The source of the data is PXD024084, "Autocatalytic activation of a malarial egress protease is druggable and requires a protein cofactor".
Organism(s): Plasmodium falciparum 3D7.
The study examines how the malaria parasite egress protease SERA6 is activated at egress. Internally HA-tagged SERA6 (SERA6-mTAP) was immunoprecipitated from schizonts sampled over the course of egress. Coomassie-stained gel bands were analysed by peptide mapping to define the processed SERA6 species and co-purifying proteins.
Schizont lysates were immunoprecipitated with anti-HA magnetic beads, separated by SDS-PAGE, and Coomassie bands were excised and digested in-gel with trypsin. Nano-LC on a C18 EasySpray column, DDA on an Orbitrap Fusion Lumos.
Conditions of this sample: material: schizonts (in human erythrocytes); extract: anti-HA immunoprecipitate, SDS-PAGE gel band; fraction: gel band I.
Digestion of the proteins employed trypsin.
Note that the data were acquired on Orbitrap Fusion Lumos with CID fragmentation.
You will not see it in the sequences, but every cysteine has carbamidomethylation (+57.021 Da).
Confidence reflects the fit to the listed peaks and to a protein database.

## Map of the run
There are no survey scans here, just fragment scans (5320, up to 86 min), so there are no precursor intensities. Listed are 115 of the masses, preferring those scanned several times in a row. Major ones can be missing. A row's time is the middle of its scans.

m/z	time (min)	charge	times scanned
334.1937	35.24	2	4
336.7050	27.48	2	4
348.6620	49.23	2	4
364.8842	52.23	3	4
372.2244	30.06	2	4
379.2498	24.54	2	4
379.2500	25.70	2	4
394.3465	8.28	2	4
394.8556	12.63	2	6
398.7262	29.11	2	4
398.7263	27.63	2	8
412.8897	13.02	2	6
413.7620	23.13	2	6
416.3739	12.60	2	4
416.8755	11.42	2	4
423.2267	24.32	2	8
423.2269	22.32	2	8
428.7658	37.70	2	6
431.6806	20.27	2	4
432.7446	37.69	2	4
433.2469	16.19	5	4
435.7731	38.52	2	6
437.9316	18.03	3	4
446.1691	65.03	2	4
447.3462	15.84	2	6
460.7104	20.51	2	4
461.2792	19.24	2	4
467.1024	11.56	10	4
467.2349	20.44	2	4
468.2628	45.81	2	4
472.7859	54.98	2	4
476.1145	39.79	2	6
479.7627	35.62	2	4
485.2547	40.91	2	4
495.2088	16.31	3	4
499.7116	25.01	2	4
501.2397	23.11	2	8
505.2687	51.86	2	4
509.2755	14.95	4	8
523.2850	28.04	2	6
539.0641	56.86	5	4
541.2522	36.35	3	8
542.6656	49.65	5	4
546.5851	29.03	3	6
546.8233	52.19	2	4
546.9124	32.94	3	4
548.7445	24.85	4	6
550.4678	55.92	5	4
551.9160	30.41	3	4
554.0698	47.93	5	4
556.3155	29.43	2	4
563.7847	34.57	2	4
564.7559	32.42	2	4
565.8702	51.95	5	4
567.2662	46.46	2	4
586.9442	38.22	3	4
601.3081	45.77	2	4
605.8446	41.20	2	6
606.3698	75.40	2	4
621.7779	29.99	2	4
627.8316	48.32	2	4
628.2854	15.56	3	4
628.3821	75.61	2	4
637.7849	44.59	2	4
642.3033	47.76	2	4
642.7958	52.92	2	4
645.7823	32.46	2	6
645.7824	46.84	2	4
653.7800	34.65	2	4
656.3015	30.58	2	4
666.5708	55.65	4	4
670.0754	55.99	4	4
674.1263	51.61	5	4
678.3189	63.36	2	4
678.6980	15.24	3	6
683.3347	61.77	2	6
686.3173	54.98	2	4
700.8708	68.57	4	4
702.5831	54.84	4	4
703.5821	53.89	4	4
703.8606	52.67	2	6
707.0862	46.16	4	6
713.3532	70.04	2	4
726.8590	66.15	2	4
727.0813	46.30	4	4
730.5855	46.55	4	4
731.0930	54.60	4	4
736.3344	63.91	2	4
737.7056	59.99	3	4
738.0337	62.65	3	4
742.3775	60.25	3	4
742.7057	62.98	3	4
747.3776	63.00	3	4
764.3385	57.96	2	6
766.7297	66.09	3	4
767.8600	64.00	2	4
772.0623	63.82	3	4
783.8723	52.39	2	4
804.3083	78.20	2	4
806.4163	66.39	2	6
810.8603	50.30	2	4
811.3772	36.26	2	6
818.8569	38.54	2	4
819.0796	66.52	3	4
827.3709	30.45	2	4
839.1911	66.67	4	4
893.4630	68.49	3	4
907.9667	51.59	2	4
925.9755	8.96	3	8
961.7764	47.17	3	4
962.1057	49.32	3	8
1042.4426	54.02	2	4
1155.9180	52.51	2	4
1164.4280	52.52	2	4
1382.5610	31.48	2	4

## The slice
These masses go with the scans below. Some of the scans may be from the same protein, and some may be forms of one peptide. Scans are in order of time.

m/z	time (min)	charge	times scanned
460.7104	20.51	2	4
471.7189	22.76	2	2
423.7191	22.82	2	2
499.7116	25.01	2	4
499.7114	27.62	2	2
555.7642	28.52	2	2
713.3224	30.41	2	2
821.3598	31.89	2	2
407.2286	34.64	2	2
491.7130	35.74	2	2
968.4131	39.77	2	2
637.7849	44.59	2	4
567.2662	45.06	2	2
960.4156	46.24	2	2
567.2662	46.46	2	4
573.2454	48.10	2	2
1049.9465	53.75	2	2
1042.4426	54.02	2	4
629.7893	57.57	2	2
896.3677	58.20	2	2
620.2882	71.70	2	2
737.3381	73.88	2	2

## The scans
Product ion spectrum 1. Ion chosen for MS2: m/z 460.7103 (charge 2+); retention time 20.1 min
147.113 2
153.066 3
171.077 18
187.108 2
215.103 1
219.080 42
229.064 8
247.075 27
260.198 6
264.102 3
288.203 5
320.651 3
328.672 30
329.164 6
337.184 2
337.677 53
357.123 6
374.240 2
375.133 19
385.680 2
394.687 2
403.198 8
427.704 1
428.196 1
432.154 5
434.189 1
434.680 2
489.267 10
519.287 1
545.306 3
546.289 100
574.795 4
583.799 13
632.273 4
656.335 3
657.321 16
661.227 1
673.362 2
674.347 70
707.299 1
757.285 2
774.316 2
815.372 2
First choice: DMQGN[+0.9840]NIK
Confidence: highly likely, 95%
Close rivals: DMQGNN[+0.9840]IK (less likely, 5%)
The site of the modification is ambiguous.
Assignments, taking the likeliest candidate:
147.113 2 y1
153.066 3 ?
171.077 18 ?
187.108 2 ?
215.103 1 ?
219.080 42 a2
229.064 8 b2-H2O
247.075 27 b2
260.198 6 y2
264.102 3 ?
288.203 5 ?
320.651 3 ?
328.672 30 ?
329.164 6 y6-NH3²⁺
337.184 2 ?
337.677 53 y6²⁺
357.123 6 b3-H2O
374.240 2 y3
375.133 19 b3
385.680 2 ?
394.687 2 y7-NH3²⁺
403.198 8 y7²⁺
427.704 1 ?
428.196 1 ?
432.154 5 b4
434.189 1 ?
434.680 2 ?
489.267 10 y4
519.287 1 ?
545.306 3 ?
546.289 100 y5
574.795 4 ?
583.799 13 ?
632.273 4 ?
656.335 3 ?
657.321 16 y6-NH3
661.227 1 b6
673.362 2 ?
674.347 70 y6
707.299 1 ?
757.285 2 b7-NH3
774.316 2 b7
815.372 2 ?

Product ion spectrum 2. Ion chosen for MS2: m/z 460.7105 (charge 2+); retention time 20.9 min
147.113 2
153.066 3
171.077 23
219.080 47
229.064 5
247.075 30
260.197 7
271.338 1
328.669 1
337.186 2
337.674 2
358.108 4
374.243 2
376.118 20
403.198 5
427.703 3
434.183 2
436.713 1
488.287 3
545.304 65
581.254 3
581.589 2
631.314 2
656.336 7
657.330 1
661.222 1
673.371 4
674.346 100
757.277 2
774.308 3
The same precursor as scan 1. A modification may sit on another residue here, which would move the fragments between the two sites. The peaks in common include scan 1's b6, b7, y1, y2, y3, y6, y6²⁺ and y7²⁺.
First choice: DMQ[+0.9840]GNNIK
Confidence: almost certain, 99%
Assignments:
147.113 2 y1
153.066 3 ?
171.077 23 ?
219.080 47 a2
229.064 5 b2-H2O
247.075 30 b2
260.197 7 y2
271.338 1 ?
328.669 1 ?
337.186 2 ?
337.674 2 y6²⁺
358.108 4 b3-H2O
374.243 2 y3
376.118 20 b3
403.198 5 y7²⁺
427.703 3 ?
434.183 2 ?
436.713 1 ?
488.287 3 y4
545.304 65 y5
581.254 3 ?
581.589 2 ?
631.314 2 ?
656.336 7 ?
657.330 1 y6-NH3
661.222 1 b6
673.371 4 ?
674.346 100 y6
757.277 2 b7-NH3
774.308 3 b7

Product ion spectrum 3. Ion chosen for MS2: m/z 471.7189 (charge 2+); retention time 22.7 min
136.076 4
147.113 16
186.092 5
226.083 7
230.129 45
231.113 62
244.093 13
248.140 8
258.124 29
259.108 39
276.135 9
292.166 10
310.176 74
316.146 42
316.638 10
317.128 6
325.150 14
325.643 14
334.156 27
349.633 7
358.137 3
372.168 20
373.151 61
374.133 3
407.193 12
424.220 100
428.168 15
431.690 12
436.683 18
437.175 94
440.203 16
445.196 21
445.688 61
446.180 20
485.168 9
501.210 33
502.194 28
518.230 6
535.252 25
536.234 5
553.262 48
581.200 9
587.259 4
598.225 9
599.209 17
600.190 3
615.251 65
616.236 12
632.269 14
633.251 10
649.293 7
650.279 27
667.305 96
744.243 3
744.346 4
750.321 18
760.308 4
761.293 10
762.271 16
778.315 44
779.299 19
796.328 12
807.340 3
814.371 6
First choice: QFNENYK
Confidence: almost certain, 99%
Assignments:
136.076 4 immonium Y
147.113 16 y1
186.092 5 ?
226.083 7 int(NE-H2O)
230.129 45 ?
231.113 62 ?
244.093 13 int(NE)
248.140 8 a2
258.124 29 b2-H2O
259.108 39 b2-NH3
276.135 9 b2
292.166 10 y2-H2O
310.176 74 y2
316.146 42 ?
316.638 10 ?
317.128 6 ?
325.150 14 y5-H2O²⁺
325.643 14 y5-NH3²⁺
334.156 27 y5²⁺
349.633 7 ?
358.137 3 int(NEN)
372.168 20 b3-H2O
373.151 61 b3-NH3
374.133 3 ?
407.193 12 y3-NH3
424.220 100 y3
428.168 15 ?
431.690 12 ?
436.683 18 ?
437.175 94 ?
440.203 16 ?
445.196 21 ?
445.688 61 ?
446.180 20 ?
485.168 9 ?
501.210 33 b4-H2O
502.194 28 b4-NH3
518.230 6 ?
535.252 25 y4-H2O
536.234 5 y4-NH3
553.262 48 y4
581.200 9 ?
587.259 4 ?
598.225 9 ?
599.209 17 ?
600.190 3 ?
615.251 65 b5-H2O
616.236 12 b5-NH3
632.269 14 ?
633.251 10 ?
649.293 7 y5-H2O
650.279 27 y5-NH3
667.305 96 y5
744.243 3 ?
744.346 4 ?
750.321 18 ?
760.308 4 ?
761.293 10 ?
762.271 16 ?
778.315 44 b6-H2O
779.299 19 b6-NH3
796.328 12 b6
807.340 3 ?
814.371 6 y6

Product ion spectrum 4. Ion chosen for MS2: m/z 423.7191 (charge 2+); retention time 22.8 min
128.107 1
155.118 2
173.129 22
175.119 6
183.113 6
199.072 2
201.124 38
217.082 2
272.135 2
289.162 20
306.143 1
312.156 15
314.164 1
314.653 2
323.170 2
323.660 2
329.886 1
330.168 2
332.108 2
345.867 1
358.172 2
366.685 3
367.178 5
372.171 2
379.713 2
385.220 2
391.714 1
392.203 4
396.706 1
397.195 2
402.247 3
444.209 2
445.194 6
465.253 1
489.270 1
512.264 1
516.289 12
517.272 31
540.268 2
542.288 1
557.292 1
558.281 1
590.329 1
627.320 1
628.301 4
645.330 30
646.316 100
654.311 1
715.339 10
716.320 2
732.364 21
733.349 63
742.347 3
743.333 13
First choice: ISEN[+0.9840]LNR
Confidence: almost certain, 99%
Assignments:
128.107 1 ?
155.118 2 ?
173.129 22 a2
175.119 6 y1
183.113 6 b2-H2O
199.072 2 int(SE-H2O)
201.124 38 b2
217.082 2 int(SE)
272.135 2 y2-NH3
289.162 20 y2
306.143 1 ?
312.156 15 b3-H2O
314.164 1 ?
314.653 2 y5-H2O²⁺
323.170 2 ?
323.660 2 y5²⁺
329.886 1 ?
330.168 2 b3
332.108 2 int(SEN[+0.9840])
345.867 1 ?
358.172 2 y6-H2O²⁺
366.685 3 ?
367.178 5 y6²⁺
372.171 2 ?
379.713 2 ?
385.220 2 y3-NH3
391.714 1 ?
392.203 4 ?
396.706 1 ?
397.195 2 ?
402.247 3 y3
444.209 2 ?
445.194 6 b4
465.253 1 ?
489.270 1 ?
512.264 1 ?
516.289 12 ?
517.272 31 y4
540.268 2 b5-H2O
542.288 1 ?
557.292 1 ?
558.281 1 b5
590.329 1 ?
627.320 1 ?
628.301 4 y5-H2O
645.330 30 ?
646.316 100 y5
654.311 1 b6-H2O
715.339 10 y6-H2O
716.320 2 y6-NH3
732.364 21 ?
733.349 63 y6
742.347 3 ?
743.333 13 ?

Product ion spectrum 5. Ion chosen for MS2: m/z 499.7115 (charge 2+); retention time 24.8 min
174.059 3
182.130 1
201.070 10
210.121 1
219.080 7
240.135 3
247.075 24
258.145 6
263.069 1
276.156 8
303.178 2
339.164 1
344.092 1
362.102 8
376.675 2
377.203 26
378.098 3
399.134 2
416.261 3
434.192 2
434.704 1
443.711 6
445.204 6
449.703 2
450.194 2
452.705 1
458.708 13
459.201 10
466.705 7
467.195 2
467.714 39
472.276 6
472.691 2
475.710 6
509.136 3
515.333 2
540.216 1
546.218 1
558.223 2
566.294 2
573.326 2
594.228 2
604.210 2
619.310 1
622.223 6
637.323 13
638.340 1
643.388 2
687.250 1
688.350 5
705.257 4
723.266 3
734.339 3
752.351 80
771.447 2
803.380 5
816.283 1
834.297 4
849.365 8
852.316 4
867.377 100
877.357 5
First choice: MDDM[+15.9949]LTEK
Confidence: almost certain, 99%
Assignments:
174.059 3 ?
182.130 1 ?
201.070 10 ?
210.121 1 ?
219.080 7 a2
240.135 3 ?
247.075 24 b2
258.145 6 y2-H2O
263.069 1 int(DM[+15.9949])
276.156 8 y2
303.178 2 ?
339.164 1 ?
344.092 1 b3-H2O
362.102 8 b3
376.675 2 y6²⁺
377.203 26 y3
378.098 3 int(DDM[+15.9949])
399.134 2 ?
416.261 3 ?
434.192 2 y7²⁺
434.704 1 ?
443.711 6 ?
445.204 6 ?
449.703 2 ?
450.194 2 ?
452.705 1 ?
458.708 13 ?
459.201 10 ?
466.705 7 ?
467.195 2 ?
467.714 39 precursor-CH4SO²⁺
472.276 6 y4-H2O
472.691 2 ?
475.710 6 ?
509.136 3 b4
515.333 2 ?
540.216 1 ?
546.218 1 ?
558.223 2 b5-CH4SO
566.294 2 ?
573.326 2 y5-CH4SO
594.228 2 a5
604.210 2 b5-H2O
619.310 1 y5-H2O
622.223 6 b5
637.323 13 y5
638.340 1 ?
643.388 2 ?
687.250 1 ?
688.350 5 y6-CH4SO
705.257 4 b6-H2O
723.266 3 b6
734.339 3 y6-H2O
752.351 80 y6
771.447 2 ?
803.380 5 y7-CH4SO
816.283 1 ?
834.297 4 b7-H2O
849.365 8 y7-H2O
852.316 4 b7
867.377 100 y7
877.357 5 ?

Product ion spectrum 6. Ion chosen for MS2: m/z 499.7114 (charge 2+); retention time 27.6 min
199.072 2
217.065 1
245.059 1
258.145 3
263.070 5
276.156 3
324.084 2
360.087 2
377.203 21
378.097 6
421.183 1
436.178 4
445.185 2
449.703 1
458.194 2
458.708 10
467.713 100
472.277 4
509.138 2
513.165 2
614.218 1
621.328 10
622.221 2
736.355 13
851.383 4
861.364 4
Same precursor as scan 5, but 3 min later. A modification may sit on another residue here, which would move the fragments between the two sites. Recurring here: scan 5's b4, b5, y2 and y3.
First choice: M[+15.9949]DDMLTEK
Confidence: almost certain, 99%
Assignments:
199.072 2 b2-CH4SO
217.065 1 ?
245.059 1 b2-H2O
258.145 3 y2-H2O
263.070 5 b2
276.156 3 y2
324.084 2 ?
360.087 2 b3-H2O
377.203 21 y3
378.097 6 b3
421.183 1 ?
436.178 4 ?
445.185 2 ?
449.703 1 ?
458.194 2 ?
458.708 10 ?
467.713 100 precursor-CH4SO²⁺
472.277 4 y4-H2O
509.138 2 b4
513.165 2 ?
614.218 1 ?
621.328 10 y5
622.221 2 b5
736.355 13 y6
851.383 4 y7
861.364 4 ?

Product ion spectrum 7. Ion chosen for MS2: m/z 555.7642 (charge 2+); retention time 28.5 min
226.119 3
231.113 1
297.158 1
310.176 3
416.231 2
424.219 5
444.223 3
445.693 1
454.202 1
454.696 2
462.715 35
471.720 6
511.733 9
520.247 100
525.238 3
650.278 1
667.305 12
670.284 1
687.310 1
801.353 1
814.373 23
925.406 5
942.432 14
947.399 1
Against scan 3, the neutral mass is about 168.09 Da heavier. The peaks in common include that scan's y2, y3, y5 and y6. Shifted by that mass: scan 3's b2 to 444.223 (b4 here).
First choice: APQFNENYK
Confidence: almost certain, 99%
Assignments:
226.119 3 int(PQ)
231.113 1 ?
297.158 1 b3
310.176 3 y2
416.231 2 a4
424.219 5 y3
444.223 3 b4
445.693 1 ?
454.202 1 ?
454.696 2 ?
462.715 35 y7-H2O²⁺
471.720 6 y7²⁺
511.733 9 y8-NH3²⁺
520.247 100 y8²⁺
525.238 3 ?
650.278 1 y5-NH3
667.305 12 y5
670.284 1 b6-NH3
687.310 1 b6
801.353 1 b7
814.373 23 y6
925.406 5 y7-NH3
942.432 14 y7
947.399 1 ?

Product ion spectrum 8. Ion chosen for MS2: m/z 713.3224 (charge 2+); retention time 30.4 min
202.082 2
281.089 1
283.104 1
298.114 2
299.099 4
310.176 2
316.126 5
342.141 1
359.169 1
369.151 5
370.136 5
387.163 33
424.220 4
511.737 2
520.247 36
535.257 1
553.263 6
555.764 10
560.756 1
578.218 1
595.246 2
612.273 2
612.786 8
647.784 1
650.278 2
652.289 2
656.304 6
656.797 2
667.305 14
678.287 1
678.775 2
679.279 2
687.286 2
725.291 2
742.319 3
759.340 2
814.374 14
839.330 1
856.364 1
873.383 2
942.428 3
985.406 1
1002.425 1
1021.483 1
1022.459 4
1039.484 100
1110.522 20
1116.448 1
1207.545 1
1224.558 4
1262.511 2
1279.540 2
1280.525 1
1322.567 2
Compared with scan 7, this peptide measures about 315.12 Da heavier. Recurring here: scan 7's y2, y3, y5, y6, y7 and y8²⁺. Shifted by that mass: scan 7's b3 to 612.273 (b6 here), b4 to 759.340 (b7 here), b6 to 1002.425 (b9 here).
First choice: NSNAPQFNENYK
Confidence: almost certain, 99%
Assignments:
202.082 2 b2
281.089 1 ?
283.104 1 ?
298.114 2 b3-H2O
299.099 4 b3-NH3
310.176 2 y2
316.126 5 b3
342.141 1 ?
359.169 1 a4
369.151 5 b4-H2O
370.136 5 b4-NH3
387.163 33 b4
424.220 4 y3
511.737 2 y8-NH3²⁺
520.247 36 y8²⁺
535.257 1 y4-H2O
553.263 6 y4
555.764 10 y9²⁺
560.756 1 ?
578.218 1 ?
595.246 2 b6-NH3
612.273 2 b6
612.786 8 y10²⁺
647.784 1 y11-NH3²⁺
650.278 2 y5-NH3
652.289 2 ?
656.304 6 y11²⁺
656.797 2 ?
667.305 14 y5
678.287 1 ?
678.775 2 ?
679.279 2 ?
687.286 2 ?
725.291 2 ?
742.319 3 b7-NH3
759.340 2 b7
814.374 14 y6
839.330 1 ?
856.364 1 b8-NH3
873.383 2 b8
942.428 3 y7
985.406 1 b9-NH3
1002.425 1 b9
1021.483 1 y8-H2O
1022.459 4 y8-NH3
1039.484 100 y8
1110.522 20 y9
1116.448 1 ?
1207.545 1 y10-NH3
1224.558 4 y10
1262.511 2 b11-NH3
1279.540 2 b11
1280.525 1 ?
1322.567 2 ?

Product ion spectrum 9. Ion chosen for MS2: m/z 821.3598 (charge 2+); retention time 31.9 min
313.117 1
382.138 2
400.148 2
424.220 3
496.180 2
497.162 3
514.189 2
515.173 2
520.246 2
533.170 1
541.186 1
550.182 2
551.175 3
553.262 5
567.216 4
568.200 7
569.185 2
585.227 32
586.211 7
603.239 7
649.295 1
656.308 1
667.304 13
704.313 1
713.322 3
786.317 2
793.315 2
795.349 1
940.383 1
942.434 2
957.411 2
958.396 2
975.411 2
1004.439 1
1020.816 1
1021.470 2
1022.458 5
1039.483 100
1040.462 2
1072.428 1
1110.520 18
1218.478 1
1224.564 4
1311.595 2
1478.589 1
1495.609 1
Compared with scan 8, this peptide measures about 216.07 Da heavier. Shared peaks include that scan's y4, y5, y7, y8, y8²⁺, y9, y10 and y11²⁺. Moved by the same mass: scan 8's b4 to 603.239 (b6 here), b7 to 975.411 (b9 here), b11 to 1495.609 (b13 here).
First choice: ESNSNAPQFNENYK
Confidence: almost certain, 99%
Assignments:
313.117 1 b3-H2O
382.138 2 ?
400.148 2 b4-H2O
424.220 3 y3
496.180 2 ?
497.162 3 ?
514.189 2 b5-H2O
515.173 2 b5-NH3
520.246 2 y8²⁺
533.170 1 ?
541.186 1 ?
550.182 2 ?
551.175 3 ?
553.262 5 y4
567.216 4 ?
568.200 7 ?
569.185 2 ?
585.227 32 b6-H2O
586.211 7 b6-NH3
603.239 7 b6
649.295 1 y5-H2O
656.308 1 y11²⁺
667.304 13 y5
704.313 1 y12-H2O²⁺
713.322 3 y12²⁺
786.317 2 ?
793.315 2 ?
795.349 1 ?
940.383 1 ?
942.434 2 y7
957.411 2 b9-H2O
958.396 2 b9-NH3
975.411 2 b9
1004.439 1 ?
1020.816 1 ?
1021.470 2 y8-H2O
1022.458 5 y8-NH3
1039.483 100 y8
1040.462 2 ?
1072.428 1 b10-NH3
1110.520 18 y9
1218.478 1 ?
1224.564 4 y10
1311.595 2 y11
1478.589 1 b13-NH3
1495.609 1 b13

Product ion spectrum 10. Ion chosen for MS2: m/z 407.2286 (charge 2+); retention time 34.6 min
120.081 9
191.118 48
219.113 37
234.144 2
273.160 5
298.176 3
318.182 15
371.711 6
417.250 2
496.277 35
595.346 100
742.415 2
First choice: AFVVYSK
Confidence: almost certain, 98%
Assignments:
120.081 9 immonium F
191.118 48 a2
219.113 37 b2
234.144 2 y2
273.160 5 ?
298.176 3 y5²⁺
318.182 15 b3
371.711 6 y6²⁺
417.250 2 b4
496.277 35 y4
595.346 100 y5
742.415 2 y6

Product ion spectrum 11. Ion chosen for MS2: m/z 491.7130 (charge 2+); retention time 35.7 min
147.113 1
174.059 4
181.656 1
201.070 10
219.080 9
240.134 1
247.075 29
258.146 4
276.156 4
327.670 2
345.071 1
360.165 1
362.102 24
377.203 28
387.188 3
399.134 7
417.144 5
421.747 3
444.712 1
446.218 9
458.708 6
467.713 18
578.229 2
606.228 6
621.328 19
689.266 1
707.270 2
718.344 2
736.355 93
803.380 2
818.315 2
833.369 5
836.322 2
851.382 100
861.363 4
Against scan 6, the neutral mass is about 16.00 Da lighter. Recurring here: that scan's y2, y3, y5, y6 and y7. Shifted by that mass: scan 6's b2 to 247.075, b3 to 362.102, b5 to 606.228.
First choice: MDDMLTEK
Confidence: almost certain, 99%
Assignments:
147.113 1 y1
174.059 4 ?
181.656 1 ?
201.070 10 ?
219.080 9 a2
240.134 1 ?
247.075 29 b2
258.146 4 y2-H2O
276.156 4 y2
327.670 2 ?
345.071 1 ?
360.165 1 y6-NH3²⁺
362.102 24 b3
377.203 28 y3
387.188 3 ?
399.134 7 ?
417.144 5 ?
421.747 3 ?
444.712 1 ?
446.218 9 ?
458.708 6 ?
467.713 18 ?
578.229 2 a5
606.228 6 b5
621.328 19 y5
689.266 1 b6-H2O
707.270 2 b6
718.344 2 y6-H2O
736.355 93 y6
803.380 2 ?
818.315 2 ?
833.369 5 y7-H2O
836.322 2 b7
851.382 100 y7
861.363 4 ?

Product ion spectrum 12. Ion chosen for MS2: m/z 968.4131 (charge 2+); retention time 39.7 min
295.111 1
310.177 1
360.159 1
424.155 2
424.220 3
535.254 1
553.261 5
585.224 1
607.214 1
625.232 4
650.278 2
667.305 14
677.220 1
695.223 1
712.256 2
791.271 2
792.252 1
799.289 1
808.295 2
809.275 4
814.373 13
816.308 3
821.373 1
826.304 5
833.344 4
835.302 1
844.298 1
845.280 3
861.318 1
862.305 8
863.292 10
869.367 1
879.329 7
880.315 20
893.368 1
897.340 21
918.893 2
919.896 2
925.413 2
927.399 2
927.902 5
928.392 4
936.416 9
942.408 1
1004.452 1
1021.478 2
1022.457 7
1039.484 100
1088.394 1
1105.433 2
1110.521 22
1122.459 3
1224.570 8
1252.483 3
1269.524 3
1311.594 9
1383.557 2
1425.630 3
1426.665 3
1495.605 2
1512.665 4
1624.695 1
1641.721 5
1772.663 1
Relative to scan 9, this peptide measures about 294.11 Da heavier. Shared peaks include scan 9's y3, y4, y5, y8, y9, y10 and y11. Shifted by that mass: scan 9's b6 to 897.340 (b8 here), b9 to 1269.524 (b11 here).
First choice: FM[+15.9949]ESNSNAPQFNENYK
Confidence: almost certain, 99%
Assignments:
295.111 1 b2
310.177 1 y2
360.159 1 ?
424.155 2 b3
424.220 3 y3
535.254 1 y4-H2O
553.261 5 y4
585.224 1 ?
607.214 1 b5-H2O
625.232 4 b5
650.278 2 y5-NH3
667.305 14 y5
677.220 1 ?
695.223 1 b6-NH3
712.256 2 b6
791.271 2 ?
792.252 1 ?
799.289 1 ?
808.295 2 b7-H2O
809.275 4 b7-NH3
814.373 13 y6
816.308 3 ?
821.373 1 y14²⁺
826.304 5 b7
833.344 4 b8-CH4SO
835.302 1 ?
844.298 1 ?
845.280 3 ?
861.318 1 ?
862.305 8 ?
863.292 10 ?
869.367 1 ?
879.329 7 b8-H2O
880.315 20 b8-NH3
893.368 1 ?
897.340 21 b8
918.893 2 ?
919.896 2 ?
925.413 2 y7-NH3
927.399 2 ?
927.902 5 ?
928.392 4 ?
936.416 9 precursor-CH4SO²⁺
942.408 1 ?
1004.452 1 ?
1021.478 2 y8-H2O
1022.457 7 y8-NH3
1039.484 100 y8
1088.394 1 ?
1105.433 2 b10-NH3
1110.521 22 y9
1122.459 3 b10
1224.570 8 y10
1252.483 3 b11-NH3
1269.524 3 b11
1311.594 9 y11
1383.557 2 b12
1425.630 3 y12
1426.665 3 ?
1495.605 2 b13-NH3
1512.665 4 y13
1624.695 1 y14-NH3
1641.721 5 y14
1772.663 1 b15-NH3

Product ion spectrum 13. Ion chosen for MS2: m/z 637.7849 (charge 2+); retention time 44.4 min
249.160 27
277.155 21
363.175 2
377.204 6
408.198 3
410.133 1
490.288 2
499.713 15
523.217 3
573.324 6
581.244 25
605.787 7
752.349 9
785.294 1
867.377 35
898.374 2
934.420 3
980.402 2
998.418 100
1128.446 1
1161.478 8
Relative to scan 5, the neutral mass is about 276.15 Da heavier. Shared peaks include that scan's y3, y6 and y7. Moved by the same mass: scan 5's b2 to 523.217 (b4 here), b5 to 898.374 (b7 here).
First choice: IYMDDM[+15.9949]LTEK
Confidence: almost certain, 99%
Assignments:
249.160 27 a2
277.155 21 b2
363.175 2 ?
377.204 6 y3
408.198 3 b3
410.133 1 ?
490.288 2 y4
499.713 15 y8²⁺
523.217 3 b4
573.324 6 y5-CH4SO
581.244 25 y9²⁺
605.787 7 precursor-CH4SO²⁺
752.349 9 y6
785.294 1 ?
867.377 35 y7
898.374 2 b7
934.420 3 y8-CH4SO
980.402 2 y8-H2O
998.418 100 y8
1128.446 1 ?
1161.478 8 y9

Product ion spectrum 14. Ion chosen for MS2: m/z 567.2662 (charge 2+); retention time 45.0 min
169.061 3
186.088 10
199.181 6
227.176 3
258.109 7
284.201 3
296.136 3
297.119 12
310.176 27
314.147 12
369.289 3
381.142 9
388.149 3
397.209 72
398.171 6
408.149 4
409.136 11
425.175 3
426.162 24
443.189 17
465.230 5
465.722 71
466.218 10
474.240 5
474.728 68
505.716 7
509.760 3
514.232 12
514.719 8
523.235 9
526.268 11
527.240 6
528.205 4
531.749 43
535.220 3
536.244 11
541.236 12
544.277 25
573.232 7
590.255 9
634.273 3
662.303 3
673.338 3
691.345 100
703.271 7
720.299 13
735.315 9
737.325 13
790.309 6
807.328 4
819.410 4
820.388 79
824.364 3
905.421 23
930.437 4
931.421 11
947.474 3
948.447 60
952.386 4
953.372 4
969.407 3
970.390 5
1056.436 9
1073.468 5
First choice: ANQQ[+0.9840]FFSYK
Confidence: almost certain, 99%
Assignments:
169.061 3 b2-NH3
186.088 10 b2
199.181 6 ?
227.176 3 ?
258.109 7 int(QQ[+0.9840])
284.201 3 ?
296.136 3 b3-H2O
297.119 12 b3-NH3
310.176 27 y2
314.147 12 b3
369.289 3 ?
381.142 9 ?
388.149 3 ?
397.209 72 y3
398.171 6 int(FSY)
408.149 4 ?
409.136 11 ?
425.175 3 b4-H2O
426.162 24 b4-NH3
443.189 17 b4
465.230 5 ?
465.722 71 y7-H2O²⁺
466.218 10 y7-NH3²⁺
474.240 5 ?
474.728 68 y7²⁺
505.716 7 ?
509.760 3 ?
514.232 12 ?
514.719 8 ?
523.235 9 y8-NH3²⁺
526.268 11 y4-H2O
527.240 6 ?
528.205 4 ?
531.749 43 y8²⁺
535.220 3 ?
536.244 11 ?
541.236 12 ?
544.277 25 y4
573.232 7 b5-NH3
590.255 9 b5
634.273 3 ?
662.303 3 ?
673.338 3 y5-H2O
691.345 100 y5
703.271 7 ?
720.299 13 b6-NH3
735.315 9 ?
737.325 13 b6
790.309 6 ?
807.328 4 b7-NH3
819.410 4 ?
820.388 79 y6
824.364 3 b7
905.421 23 ?
930.437 4 y7-H2O
931.421 11 y7-NH3
947.474 3 ?
948.447 60 y7
952.386 4 ?
953.372 4 ?
969.407 3 b8-H2O
970.390 5 b8-NH3
1056.436 9 ?
1073.468 5 ?

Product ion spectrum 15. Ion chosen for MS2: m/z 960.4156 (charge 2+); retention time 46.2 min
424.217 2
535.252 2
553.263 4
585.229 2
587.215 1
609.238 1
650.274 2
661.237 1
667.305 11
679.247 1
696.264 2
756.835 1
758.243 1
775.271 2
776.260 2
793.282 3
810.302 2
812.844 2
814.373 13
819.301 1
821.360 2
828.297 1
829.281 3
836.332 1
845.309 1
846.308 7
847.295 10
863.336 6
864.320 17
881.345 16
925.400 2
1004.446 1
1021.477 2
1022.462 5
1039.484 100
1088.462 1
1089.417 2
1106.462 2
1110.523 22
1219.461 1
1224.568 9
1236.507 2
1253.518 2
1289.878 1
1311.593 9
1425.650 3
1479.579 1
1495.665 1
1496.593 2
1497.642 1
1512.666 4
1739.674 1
Against scan 12, the neutral mass is about 15.99 Da lighter. The peaks in common include that scan's y6, y8, y9, y10, y11, y12, y13 and y14²⁺. Shifted by that mass: that scan's b5 to 609.238, b6 to 696.264, b7 to 810.302, b8 to 881.345, b10 to 1106.462.
First choice: FMESNSNAPQFNENYK
Confidence: almost certain, 99%
Assignments:
424.217 2 y3
535.252 2 y4-H2O
553.263 4 y4
585.229 2 ?
587.215 1 ?
609.238 1 b5
650.274 2 y5-NH3
661.237 1 ?
667.305 11 y5
679.247 1 b6-NH3
696.264 2 b6
756.835 1 y13²⁺
758.243 1 ?
775.271 2 ?
776.260 2 ?
793.282 3 b7-NH3
810.302 2 b7
812.844 2 y14-NH3²⁺
814.373 13 y6
819.301 1 ?
821.360 2 y14²⁺
828.297 1 ?
829.281 3 ?
836.332 1 ?
845.309 1 ?
846.308 7 ?
847.295 10 ?
863.336 6 b8-H2O
864.320 17 b8-NH3
881.345 16 b8
925.400 2 y7-NH3
1004.446 1 ?
1021.477 2 y8-H2O
1022.462 5 y8-NH3
1039.484 100 y8
1088.462 1 b10-H2O
1089.417 2 b10-NH3
1106.462 2 b10
1110.523 22 y9
1219.461 1 ?
1224.568 9 y10
1236.507 2 b11-NH3
1253.518 2 b11
1289.878 1 ?
1311.593 9 y11
1425.650 3 y12
1479.579 1 b13-NH3
1495.665 1 y13-NH3
1496.593 2 b13
1497.642 1 ?
1512.666 4 y13
1739.674 1 ?

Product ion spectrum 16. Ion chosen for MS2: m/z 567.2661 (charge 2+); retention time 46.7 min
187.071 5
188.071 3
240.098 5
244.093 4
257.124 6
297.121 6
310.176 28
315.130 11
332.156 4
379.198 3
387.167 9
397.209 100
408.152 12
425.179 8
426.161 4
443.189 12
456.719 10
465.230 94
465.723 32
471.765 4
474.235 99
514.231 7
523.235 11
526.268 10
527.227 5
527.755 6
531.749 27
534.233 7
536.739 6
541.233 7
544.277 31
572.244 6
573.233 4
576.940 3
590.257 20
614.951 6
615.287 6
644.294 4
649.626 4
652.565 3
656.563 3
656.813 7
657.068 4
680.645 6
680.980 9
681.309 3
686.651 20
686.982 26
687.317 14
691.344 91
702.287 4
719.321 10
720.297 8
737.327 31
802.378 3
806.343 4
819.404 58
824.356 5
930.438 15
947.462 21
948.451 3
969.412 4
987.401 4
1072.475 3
The same precursor as scan 14, but 2 min later. A modification may sit on another residue here, which would move the fragments between the two sites. Recurring here: scan 14's b5, b6, b7, y2, y3, y4, y5 and y8²⁺.
First choice: AN[+0.9840]QQFFSYK
Confidence: almost certain, 99%
Assignments:
187.071 5 b2
188.071 3 ?
240.098 5 ?
244.093 4 int(N[+0.9840]Q)
257.124 6 int(QQ)
297.121 6 b3-H2O
310.176 28 y2
315.130 11 b3
332.156 4 ?
379.198 3 y3-H2O
387.167 9 ?
397.209 100 y3
408.152 12 ?
425.179 8 b4-H2O
426.161 4 b4-NH3
443.189 12 b4
456.719 10 ?
465.230 94 y7-H2O²⁺
465.723 32 y7-NH3²⁺
471.765 4 ?
474.235 99 y7²⁺
514.231 7 ?
523.235 11 y8-NH3²⁺
526.268 10 y4-H2O
527.227 5 ?
527.755 6 ?
531.749 27 y8²⁺
534.233 7 ?
536.739 6 ?
541.233 7 ?
544.277 31 y4
572.244 6 b5-H2O
573.233 4 b5-NH3
576.940 3 ?
590.257 20 b5
614.951 6 ?
615.287 6 ?
644.294 4 ?
649.626 4 ?
652.565 3 ?
656.563 3 ?
656.813 7 ?
657.068 4 ?
680.645 6 ?
680.980 9 ?
681.309 3 ?
686.651 20 ?
686.982 26 ?
687.317 14 ?
691.344 91 y5
702.287 4 ?
719.321 10 b6-H2O
720.297 8 b6-NH3
737.327 31 b6
802.378 3 y6-NH3
806.343 4 b7-H2O
819.404 58 y6
824.356 5 b7
930.438 15 y7-NH3
947.462 21 y7
948.451 3 ?
969.412 4 b8-H2O
987.401 4 ?
1072.475 3 ?

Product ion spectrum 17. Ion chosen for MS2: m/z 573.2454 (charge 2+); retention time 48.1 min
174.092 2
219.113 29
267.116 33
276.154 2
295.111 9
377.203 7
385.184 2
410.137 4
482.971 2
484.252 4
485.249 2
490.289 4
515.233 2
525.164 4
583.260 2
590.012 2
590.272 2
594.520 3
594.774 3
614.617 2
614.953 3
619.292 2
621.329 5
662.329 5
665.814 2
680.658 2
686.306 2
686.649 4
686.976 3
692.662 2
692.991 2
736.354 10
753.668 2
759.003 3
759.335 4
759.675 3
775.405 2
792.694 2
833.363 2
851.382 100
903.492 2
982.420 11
Compared with scan 11, this peptide measures about 163.06 Da heavier. Shared peaks include scan 11's y2, y3, y5, y6 and y7. Moved by the same mass: that scan's b2 to 410.137 (b3 here), b3 to 525.164 (b4 here).
First choice: YMDDMLTEK
Confidence: almost certain, 99%
Assignments:
174.092 2 ?
219.113 29 ?
267.116 33 a2
276.154 2 y2
295.111 9 b2
377.203 7 y3
385.184 2 ?
410.137 4 b3
482.971 2 ?
484.252 4 ?
485.249 2 ?
490.289 4 y4
515.233 2 ?
525.164 4 b4
583.260 2 ?
590.012 2 ?
590.272 2 ?
594.520 3 ?
594.774 3 ?
614.617 2 ?
614.953 3 ?
619.292 2 ?
621.329 5 y5
662.329 5 ?
665.814 2 ?
680.658 2 ?
686.306 2 ?
686.649 4 ?
686.976 3 ?
692.662 2 ?
692.991 2 ?
736.354 10 y6
753.668 2 ?
759.003 3 ?
759.335 4 ?
759.675 3 ?
775.405 2 ?
792.694 2 ?
833.363 2 y7-H2O
851.382 100 y7
903.492 2 ?
982.420 11 y8

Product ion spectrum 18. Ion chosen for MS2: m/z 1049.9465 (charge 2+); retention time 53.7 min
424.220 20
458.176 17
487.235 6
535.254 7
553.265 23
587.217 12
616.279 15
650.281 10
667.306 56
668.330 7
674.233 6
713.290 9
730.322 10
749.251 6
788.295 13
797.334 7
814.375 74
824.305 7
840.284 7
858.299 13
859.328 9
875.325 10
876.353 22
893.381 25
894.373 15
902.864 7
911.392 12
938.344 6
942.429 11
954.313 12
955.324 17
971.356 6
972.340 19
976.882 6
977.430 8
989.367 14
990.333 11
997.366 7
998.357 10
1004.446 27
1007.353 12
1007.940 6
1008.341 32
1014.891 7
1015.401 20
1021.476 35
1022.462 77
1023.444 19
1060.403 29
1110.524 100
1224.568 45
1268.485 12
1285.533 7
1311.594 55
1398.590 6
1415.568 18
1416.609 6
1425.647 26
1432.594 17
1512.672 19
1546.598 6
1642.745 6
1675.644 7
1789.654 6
Against scan 15, this peptide measures about 179.06 Da heavier. Shared peaks include scan 15's y4, y5, y6, y9, y10, y11, y12 and y13. Moved by the same mass: that scan's b5 to 788.295 (b6 here), b6 to 875.325 (b7 here), b7 to 989.367 (b8 here), b8 to 1060.403 (b9 here), b10 to 1285.533 (b11 here).
First choice: FFM[+31.9898]ESNSNAPQFNENYK
Confidence: highly likely, 90%
Assignments:
424.220 20 y3
458.176 17 b3
487.235 6 int(PQFN)
535.254 7 y4-H2O
553.265 23 y4
587.217 12 b4
616.279 15 ?
650.281 10 y5-NH3
667.306 56 y5
668.330 7 ?
674.233 6 ?
713.290 9 ?
730.322 10 int(PQFNEN)
749.251 6 ?
788.295 13 b6
797.334 7 ?
814.375 74 y6
824.305 7 ?
840.284 7 ?
858.299 13 b7-NH3
859.328 9 ?
875.325 10 b7
876.353 22 ?
893.381 25 ?
894.373 15 y15-NH3²⁺
902.864 7 y15²⁺
911.392 12 ?
938.344 6 ?
942.429 11 y7
954.313 12 ?
955.324 17 ?
971.356 6 b8-H2O
972.340 19 b8-NH3
976.882 6 ?
977.430 8 ?
989.367 14 b8
990.333 11 ?
997.366 7 ?
998.357 10 ?
1004.446 27 ?
1007.353 12 ?
1007.940 6 ?
1008.341 32 ?
1014.891 7 ?
1015.401 20 ?
1021.476 35 y8-H2O
1022.462 77 y8-NH3
1023.444 19 ?
1060.403 29 b9
1110.524 100 y9
1224.568 45 y10
1268.485 12 b11-NH3
1285.533 7 b11
1311.594 55 y11
1398.590 6 ?
1415.568 18 b12-NH3
1416.609 6 ?
1425.647 26 y12
1432.594 17 b12
1512.672 19 y13
1546.598 6 ?
1642.745 6 ?
1675.644 7 ?
1789.654 6 ?

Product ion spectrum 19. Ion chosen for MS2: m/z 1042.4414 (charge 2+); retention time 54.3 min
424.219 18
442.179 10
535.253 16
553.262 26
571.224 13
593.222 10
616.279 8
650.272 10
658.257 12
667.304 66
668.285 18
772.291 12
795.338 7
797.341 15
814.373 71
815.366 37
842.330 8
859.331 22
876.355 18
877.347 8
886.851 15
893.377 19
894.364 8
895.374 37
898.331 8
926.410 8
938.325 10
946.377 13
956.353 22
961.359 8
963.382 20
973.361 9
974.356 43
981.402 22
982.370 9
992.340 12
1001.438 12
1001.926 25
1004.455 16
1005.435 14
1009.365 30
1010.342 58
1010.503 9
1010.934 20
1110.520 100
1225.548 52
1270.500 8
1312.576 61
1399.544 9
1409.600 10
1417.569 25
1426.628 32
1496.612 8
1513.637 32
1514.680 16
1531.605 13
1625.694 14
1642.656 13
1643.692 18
Compared with scan 12, this peptide measures about 148.06 Da heavier. Shared peaks include that scan's y3, y4, y5, y6 and y9. Shifted by that mass: scan 12's b7 to 974.356 (b8 here), b10 to 1270.500 (b11 here), b11 to 1417.569 (b12 here), b12 to 1531.605 (b13 here).
First choice: FFM[+15.9949]ESNSN[+0.9840]APQFNENYK
Confidence: highly likely, 85%
Close rivals: FFM[+15.9949]ESNSN[+0.9840]PAQFNENYK (less likely, 10%)
The peaks leave doubt about the order of one residue pair.
Assignments, taking the likeliest candidate:
424.219 18 y3
442.179 10 b3
535.253 16 y4-H2O
553.262 26 y4
571.224 13 b4
593.222 10 ?
616.279 8 ?
650.272 10 y5-NH3
658.257 12 b5
667.304 66 y5
668.285 18 ?
772.291 12 b6
795.338 7 ?
797.341 15 y6-NH3
814.373 71 y6
815.366 37 ?
842.330 8 ?
859.331 22 b7
876.355 18 ?
877.347 8 ?
886.851 15 y15-NH3²⁺
893.377 19 ?
894.364 8 ?
895.374 37 y15²⁺
898.331 8 ?
926.410 8 ?
938.325 10 ?
946.377 13 ?
956.353 22 b8-H2O
961.359 8 ?
963.382 20 ?
973.361 9 ?
974.356 43 b8
981.402 22 ?
982.370 9 ?
992.340 12 ?
1001.438 12 ?
1001.926 25 ?
1004.455 16 ?
1005.435 14 ?
1009.365 30 ?
1010.342 58 ?
1010.503 9 ?
1010.934 20 ?
1110.520 100 y9
1225.548 52 y10
1270.500 8 b11
1312.576 61 y11
1399.544 9 b12-H2O
1409.600 10 y12-NH3
1417.569 25 b12
1426.628 32 y12
1496.612 8 y13-NH3
1513.637 32 y13
1514.680 16 ?
1531.605 13 b13
1625.694 14 y14-NH3
1642.656 13 b14-H2O
1643.692 18 ?

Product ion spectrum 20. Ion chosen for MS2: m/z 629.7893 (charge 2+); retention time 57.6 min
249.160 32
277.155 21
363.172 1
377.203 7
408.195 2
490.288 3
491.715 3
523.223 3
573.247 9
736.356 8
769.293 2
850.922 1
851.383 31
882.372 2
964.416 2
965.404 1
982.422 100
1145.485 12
Relative to scan 13, this peptide measures about 15.99 Da lighter. Shared peaks include scan 13's b2, b3, b4, y3 and y4. Moved by the same mass, divided by the ion's charge: scan 13's b7 to 882.372, y6 to 736.356, y7 to 851.383, y8 to 982.422, y8²⁺ to 491.715.
First choice: IYMDDMLTEK
Confidence: almost certain, 99%
Assignments:
249.160 32 a2
277.155 21 b2
363.172 1 ?
377.203 7 y3
408.195 2 b3
490.288 3 y4
491.715 3 y8²⁺
523.223 3 b4
573.247 9 y9²⁺
736.356 8 y6
769.293 2 b6
850.922 1 ?
851.383 31 y7
882.372 2 b7
964.416 2 y8-H2O
965.404 1 b8-H2O
982.422 100 y8
1145.485 12 y9

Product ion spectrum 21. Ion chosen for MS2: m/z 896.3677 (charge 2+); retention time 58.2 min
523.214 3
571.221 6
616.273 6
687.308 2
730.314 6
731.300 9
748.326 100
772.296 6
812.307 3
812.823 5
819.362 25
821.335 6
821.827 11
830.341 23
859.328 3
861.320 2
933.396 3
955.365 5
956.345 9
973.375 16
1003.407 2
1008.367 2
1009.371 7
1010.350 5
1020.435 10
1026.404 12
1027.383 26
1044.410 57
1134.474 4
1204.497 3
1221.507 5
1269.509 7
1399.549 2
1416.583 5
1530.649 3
Relative to scan 19, this peptide measures about 292.15 Da lighter. The peaks in common include scan 19's b4, b6 and b7. Moved by the same mass: that scan's y10 to 933.396 (y8 here), y11 to 1020.435 (y9 here), y12 to 1134.474 (y10 here), y13 to 1221.507 (y11 here).
First choice: FFM[+15.9949]ESNSNAPQFNEN
Confidence: almost certain, 99%
Assignments:
523.214 3 y4
571.221 6 b4
616.273 6 int(PQFNE)
687.308 2 ?
730.314 6 y6-H2O
731.300 9 y6-NH3
748.326 100 y6
772.296 6 b6
812.307 3 ?
812.823 5 ?
819.362 25 y7
821.335 6 ?
821.827 11 ?
830.341 23 ?
859.328 3 b7
861.320 2 ?
933.396 3 y8
955.365 5 b8-H2O
956.345 9 b8-NH3
973.375 16 b8
1003.407 2 y9-NH3
1008.367 2 ?
1009.371 7 ?
1010.350 5 ?
1020.435 10 y9
1026.404 12 b9-H2O
1027.383 26 b9-NH3
1044.410 57 b9
1134.474 4 y10
1204.497 3 y11-NH3
1221.507 5 y11
1269.509 7 b11
1399.549 2 b12-NH3
1416.583 5 b12
1530.649 3 b13

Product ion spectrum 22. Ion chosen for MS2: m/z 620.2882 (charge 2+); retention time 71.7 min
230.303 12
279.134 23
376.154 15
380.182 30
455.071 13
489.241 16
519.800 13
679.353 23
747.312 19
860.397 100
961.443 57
First choice: MVNDTWITPY
Confidence: highly likely, 85%
Close rivals: anything else (less likely, 15%)
Assignments:
230.303 12 ?
279.134 23 y2
376.154 15 ?
380.182 30 y3
455.071 13 ?
489.241 16 ?
519.800 13 ?
679.353 23 ?
747.312 19 b6
860.397 100 b7
961.443 57 b8

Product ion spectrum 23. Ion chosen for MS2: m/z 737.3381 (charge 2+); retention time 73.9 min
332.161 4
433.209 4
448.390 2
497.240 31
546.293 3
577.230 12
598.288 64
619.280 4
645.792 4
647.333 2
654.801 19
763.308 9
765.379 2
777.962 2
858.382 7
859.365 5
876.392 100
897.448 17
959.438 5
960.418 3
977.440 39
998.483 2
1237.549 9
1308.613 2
First choice: M[+15.9949]VNDTWITPYAF
Confidence: almost certain, 99%
Assignments:
332.161 4 int(PYA)
433.209 4 int(TPYA)
448.390 2 ?
497.240 31 y4
546.293 3 ?
577.230 12 b5
598.288 64 y5
619.280 4 ?
645.792 4 ?
647.333 2 ?
654.801 19 ?
763.308 9 b6
765.379 2 ?
777.962 2 ?
858.382 7 b7-H2O
859.365 5 b7-NH3
876.392 100 b7
897.448 17 y7
959.438 5 b8-H2O
960.418 3 b8-NH3
977.440 39 b8
998.483 2 ?
1237.549 9 b10
1308.613 2 ?

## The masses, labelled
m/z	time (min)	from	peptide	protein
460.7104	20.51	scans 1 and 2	DMQ[+0.9840]GNNIK	Merozoite surface protein MSA180 (Q8IJQ4)
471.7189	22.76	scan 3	QFNENYK	Merozoite surface protein MSA180 (Q8IJQ4)
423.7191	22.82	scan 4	ISEN[+0.9840]LNR	Merozoite surface protein MSA180 (Q8IJQ4)
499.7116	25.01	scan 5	MDDM[+15.9949]LTEK	Merozoite surface protein MSA180 (Q8IJQ4)
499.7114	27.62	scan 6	M[+15.9949]DDMLTEK	Merozoite surface protein MSA180 (Q8IJQ4)
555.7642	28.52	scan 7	APQFNENYK	Merozoite surface protein MSA180 (Q8IJQ4)
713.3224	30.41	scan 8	NSNAPQFNENYK	Merozoite surface protein MSA180 (Q8IJQ4)
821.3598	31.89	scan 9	ESNSNAPQFNENYK	Merozoite surface protein MSA180 (Q8IJQ4)
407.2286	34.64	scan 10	AFVVYSK	Merozoite surface protein MSA180 (Q8IJQ4)
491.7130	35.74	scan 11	MDDMLTEK	Merozoite surface protein MSA180 (Q8IJQ4)
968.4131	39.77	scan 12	FM[+15.9949]ESNSNAPQFNENYK	Merozoite surface protein MSA180 (Q8IJQ4)
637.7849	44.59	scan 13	IYMDDM[+15.9949]LTEK	Merozoite surface protein MSA180 (Q8IJQ4)
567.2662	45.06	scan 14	ANQQ[+0.9840]FFSYK	Merozoite surface protein MSA180 (Q8IJQ4)
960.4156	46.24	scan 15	FMESNSNAPQFNENYK	Merozoite surface protein MSA180 (Q8IJQ4)
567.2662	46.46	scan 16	AN[+0.9840]QQFFSYK	Merozoite surface protein MSA180 (Q8IJQ4)
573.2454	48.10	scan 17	YMDDMLTEK	Merozoite surface protein MSA180 (Q8IJQ4)
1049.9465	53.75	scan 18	FFM[+31.9898]ESNSNAPQFNENYK	Merozoite surface protein MSA180 (Q8IJQ4)
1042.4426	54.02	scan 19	FFM[+15.9949]ESNSN[+0.9840]APQFNENYK	Merozoite surface protein MSA180 (Q8IJQ4)
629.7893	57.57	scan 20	IYMDDMLTEK	Merozoite surface protein MSA180 (Q8IJQ4)
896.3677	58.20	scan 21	FFM[+15.9949]ESNSNAPQFNEN	Merozoite surface protein MSA180 (Q8IJQ4)
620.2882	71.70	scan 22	MVNDTWITPY	Merozoite surface protein MSA180 (Q8IJQ4)
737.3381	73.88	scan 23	M[+15.9949]VNDTWITPYAF	Merozoite surface protein MSA180 (Q8IJQ4)

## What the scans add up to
- Scans 1, 2, 3, 4, 5, 6, 7, 8, 9, 10, 11, 12, 13, 14, 15, 16, 17, 18, 19, 20, 21, 22 and 23: 16 peptides of Merozoite surface protein MSA180 (PF3D7_1014100, Q8IJQ4). These scans cover residues 1278-1304, 1308-1315, 1341-1364 and 1406-1414 of its 1455 residues.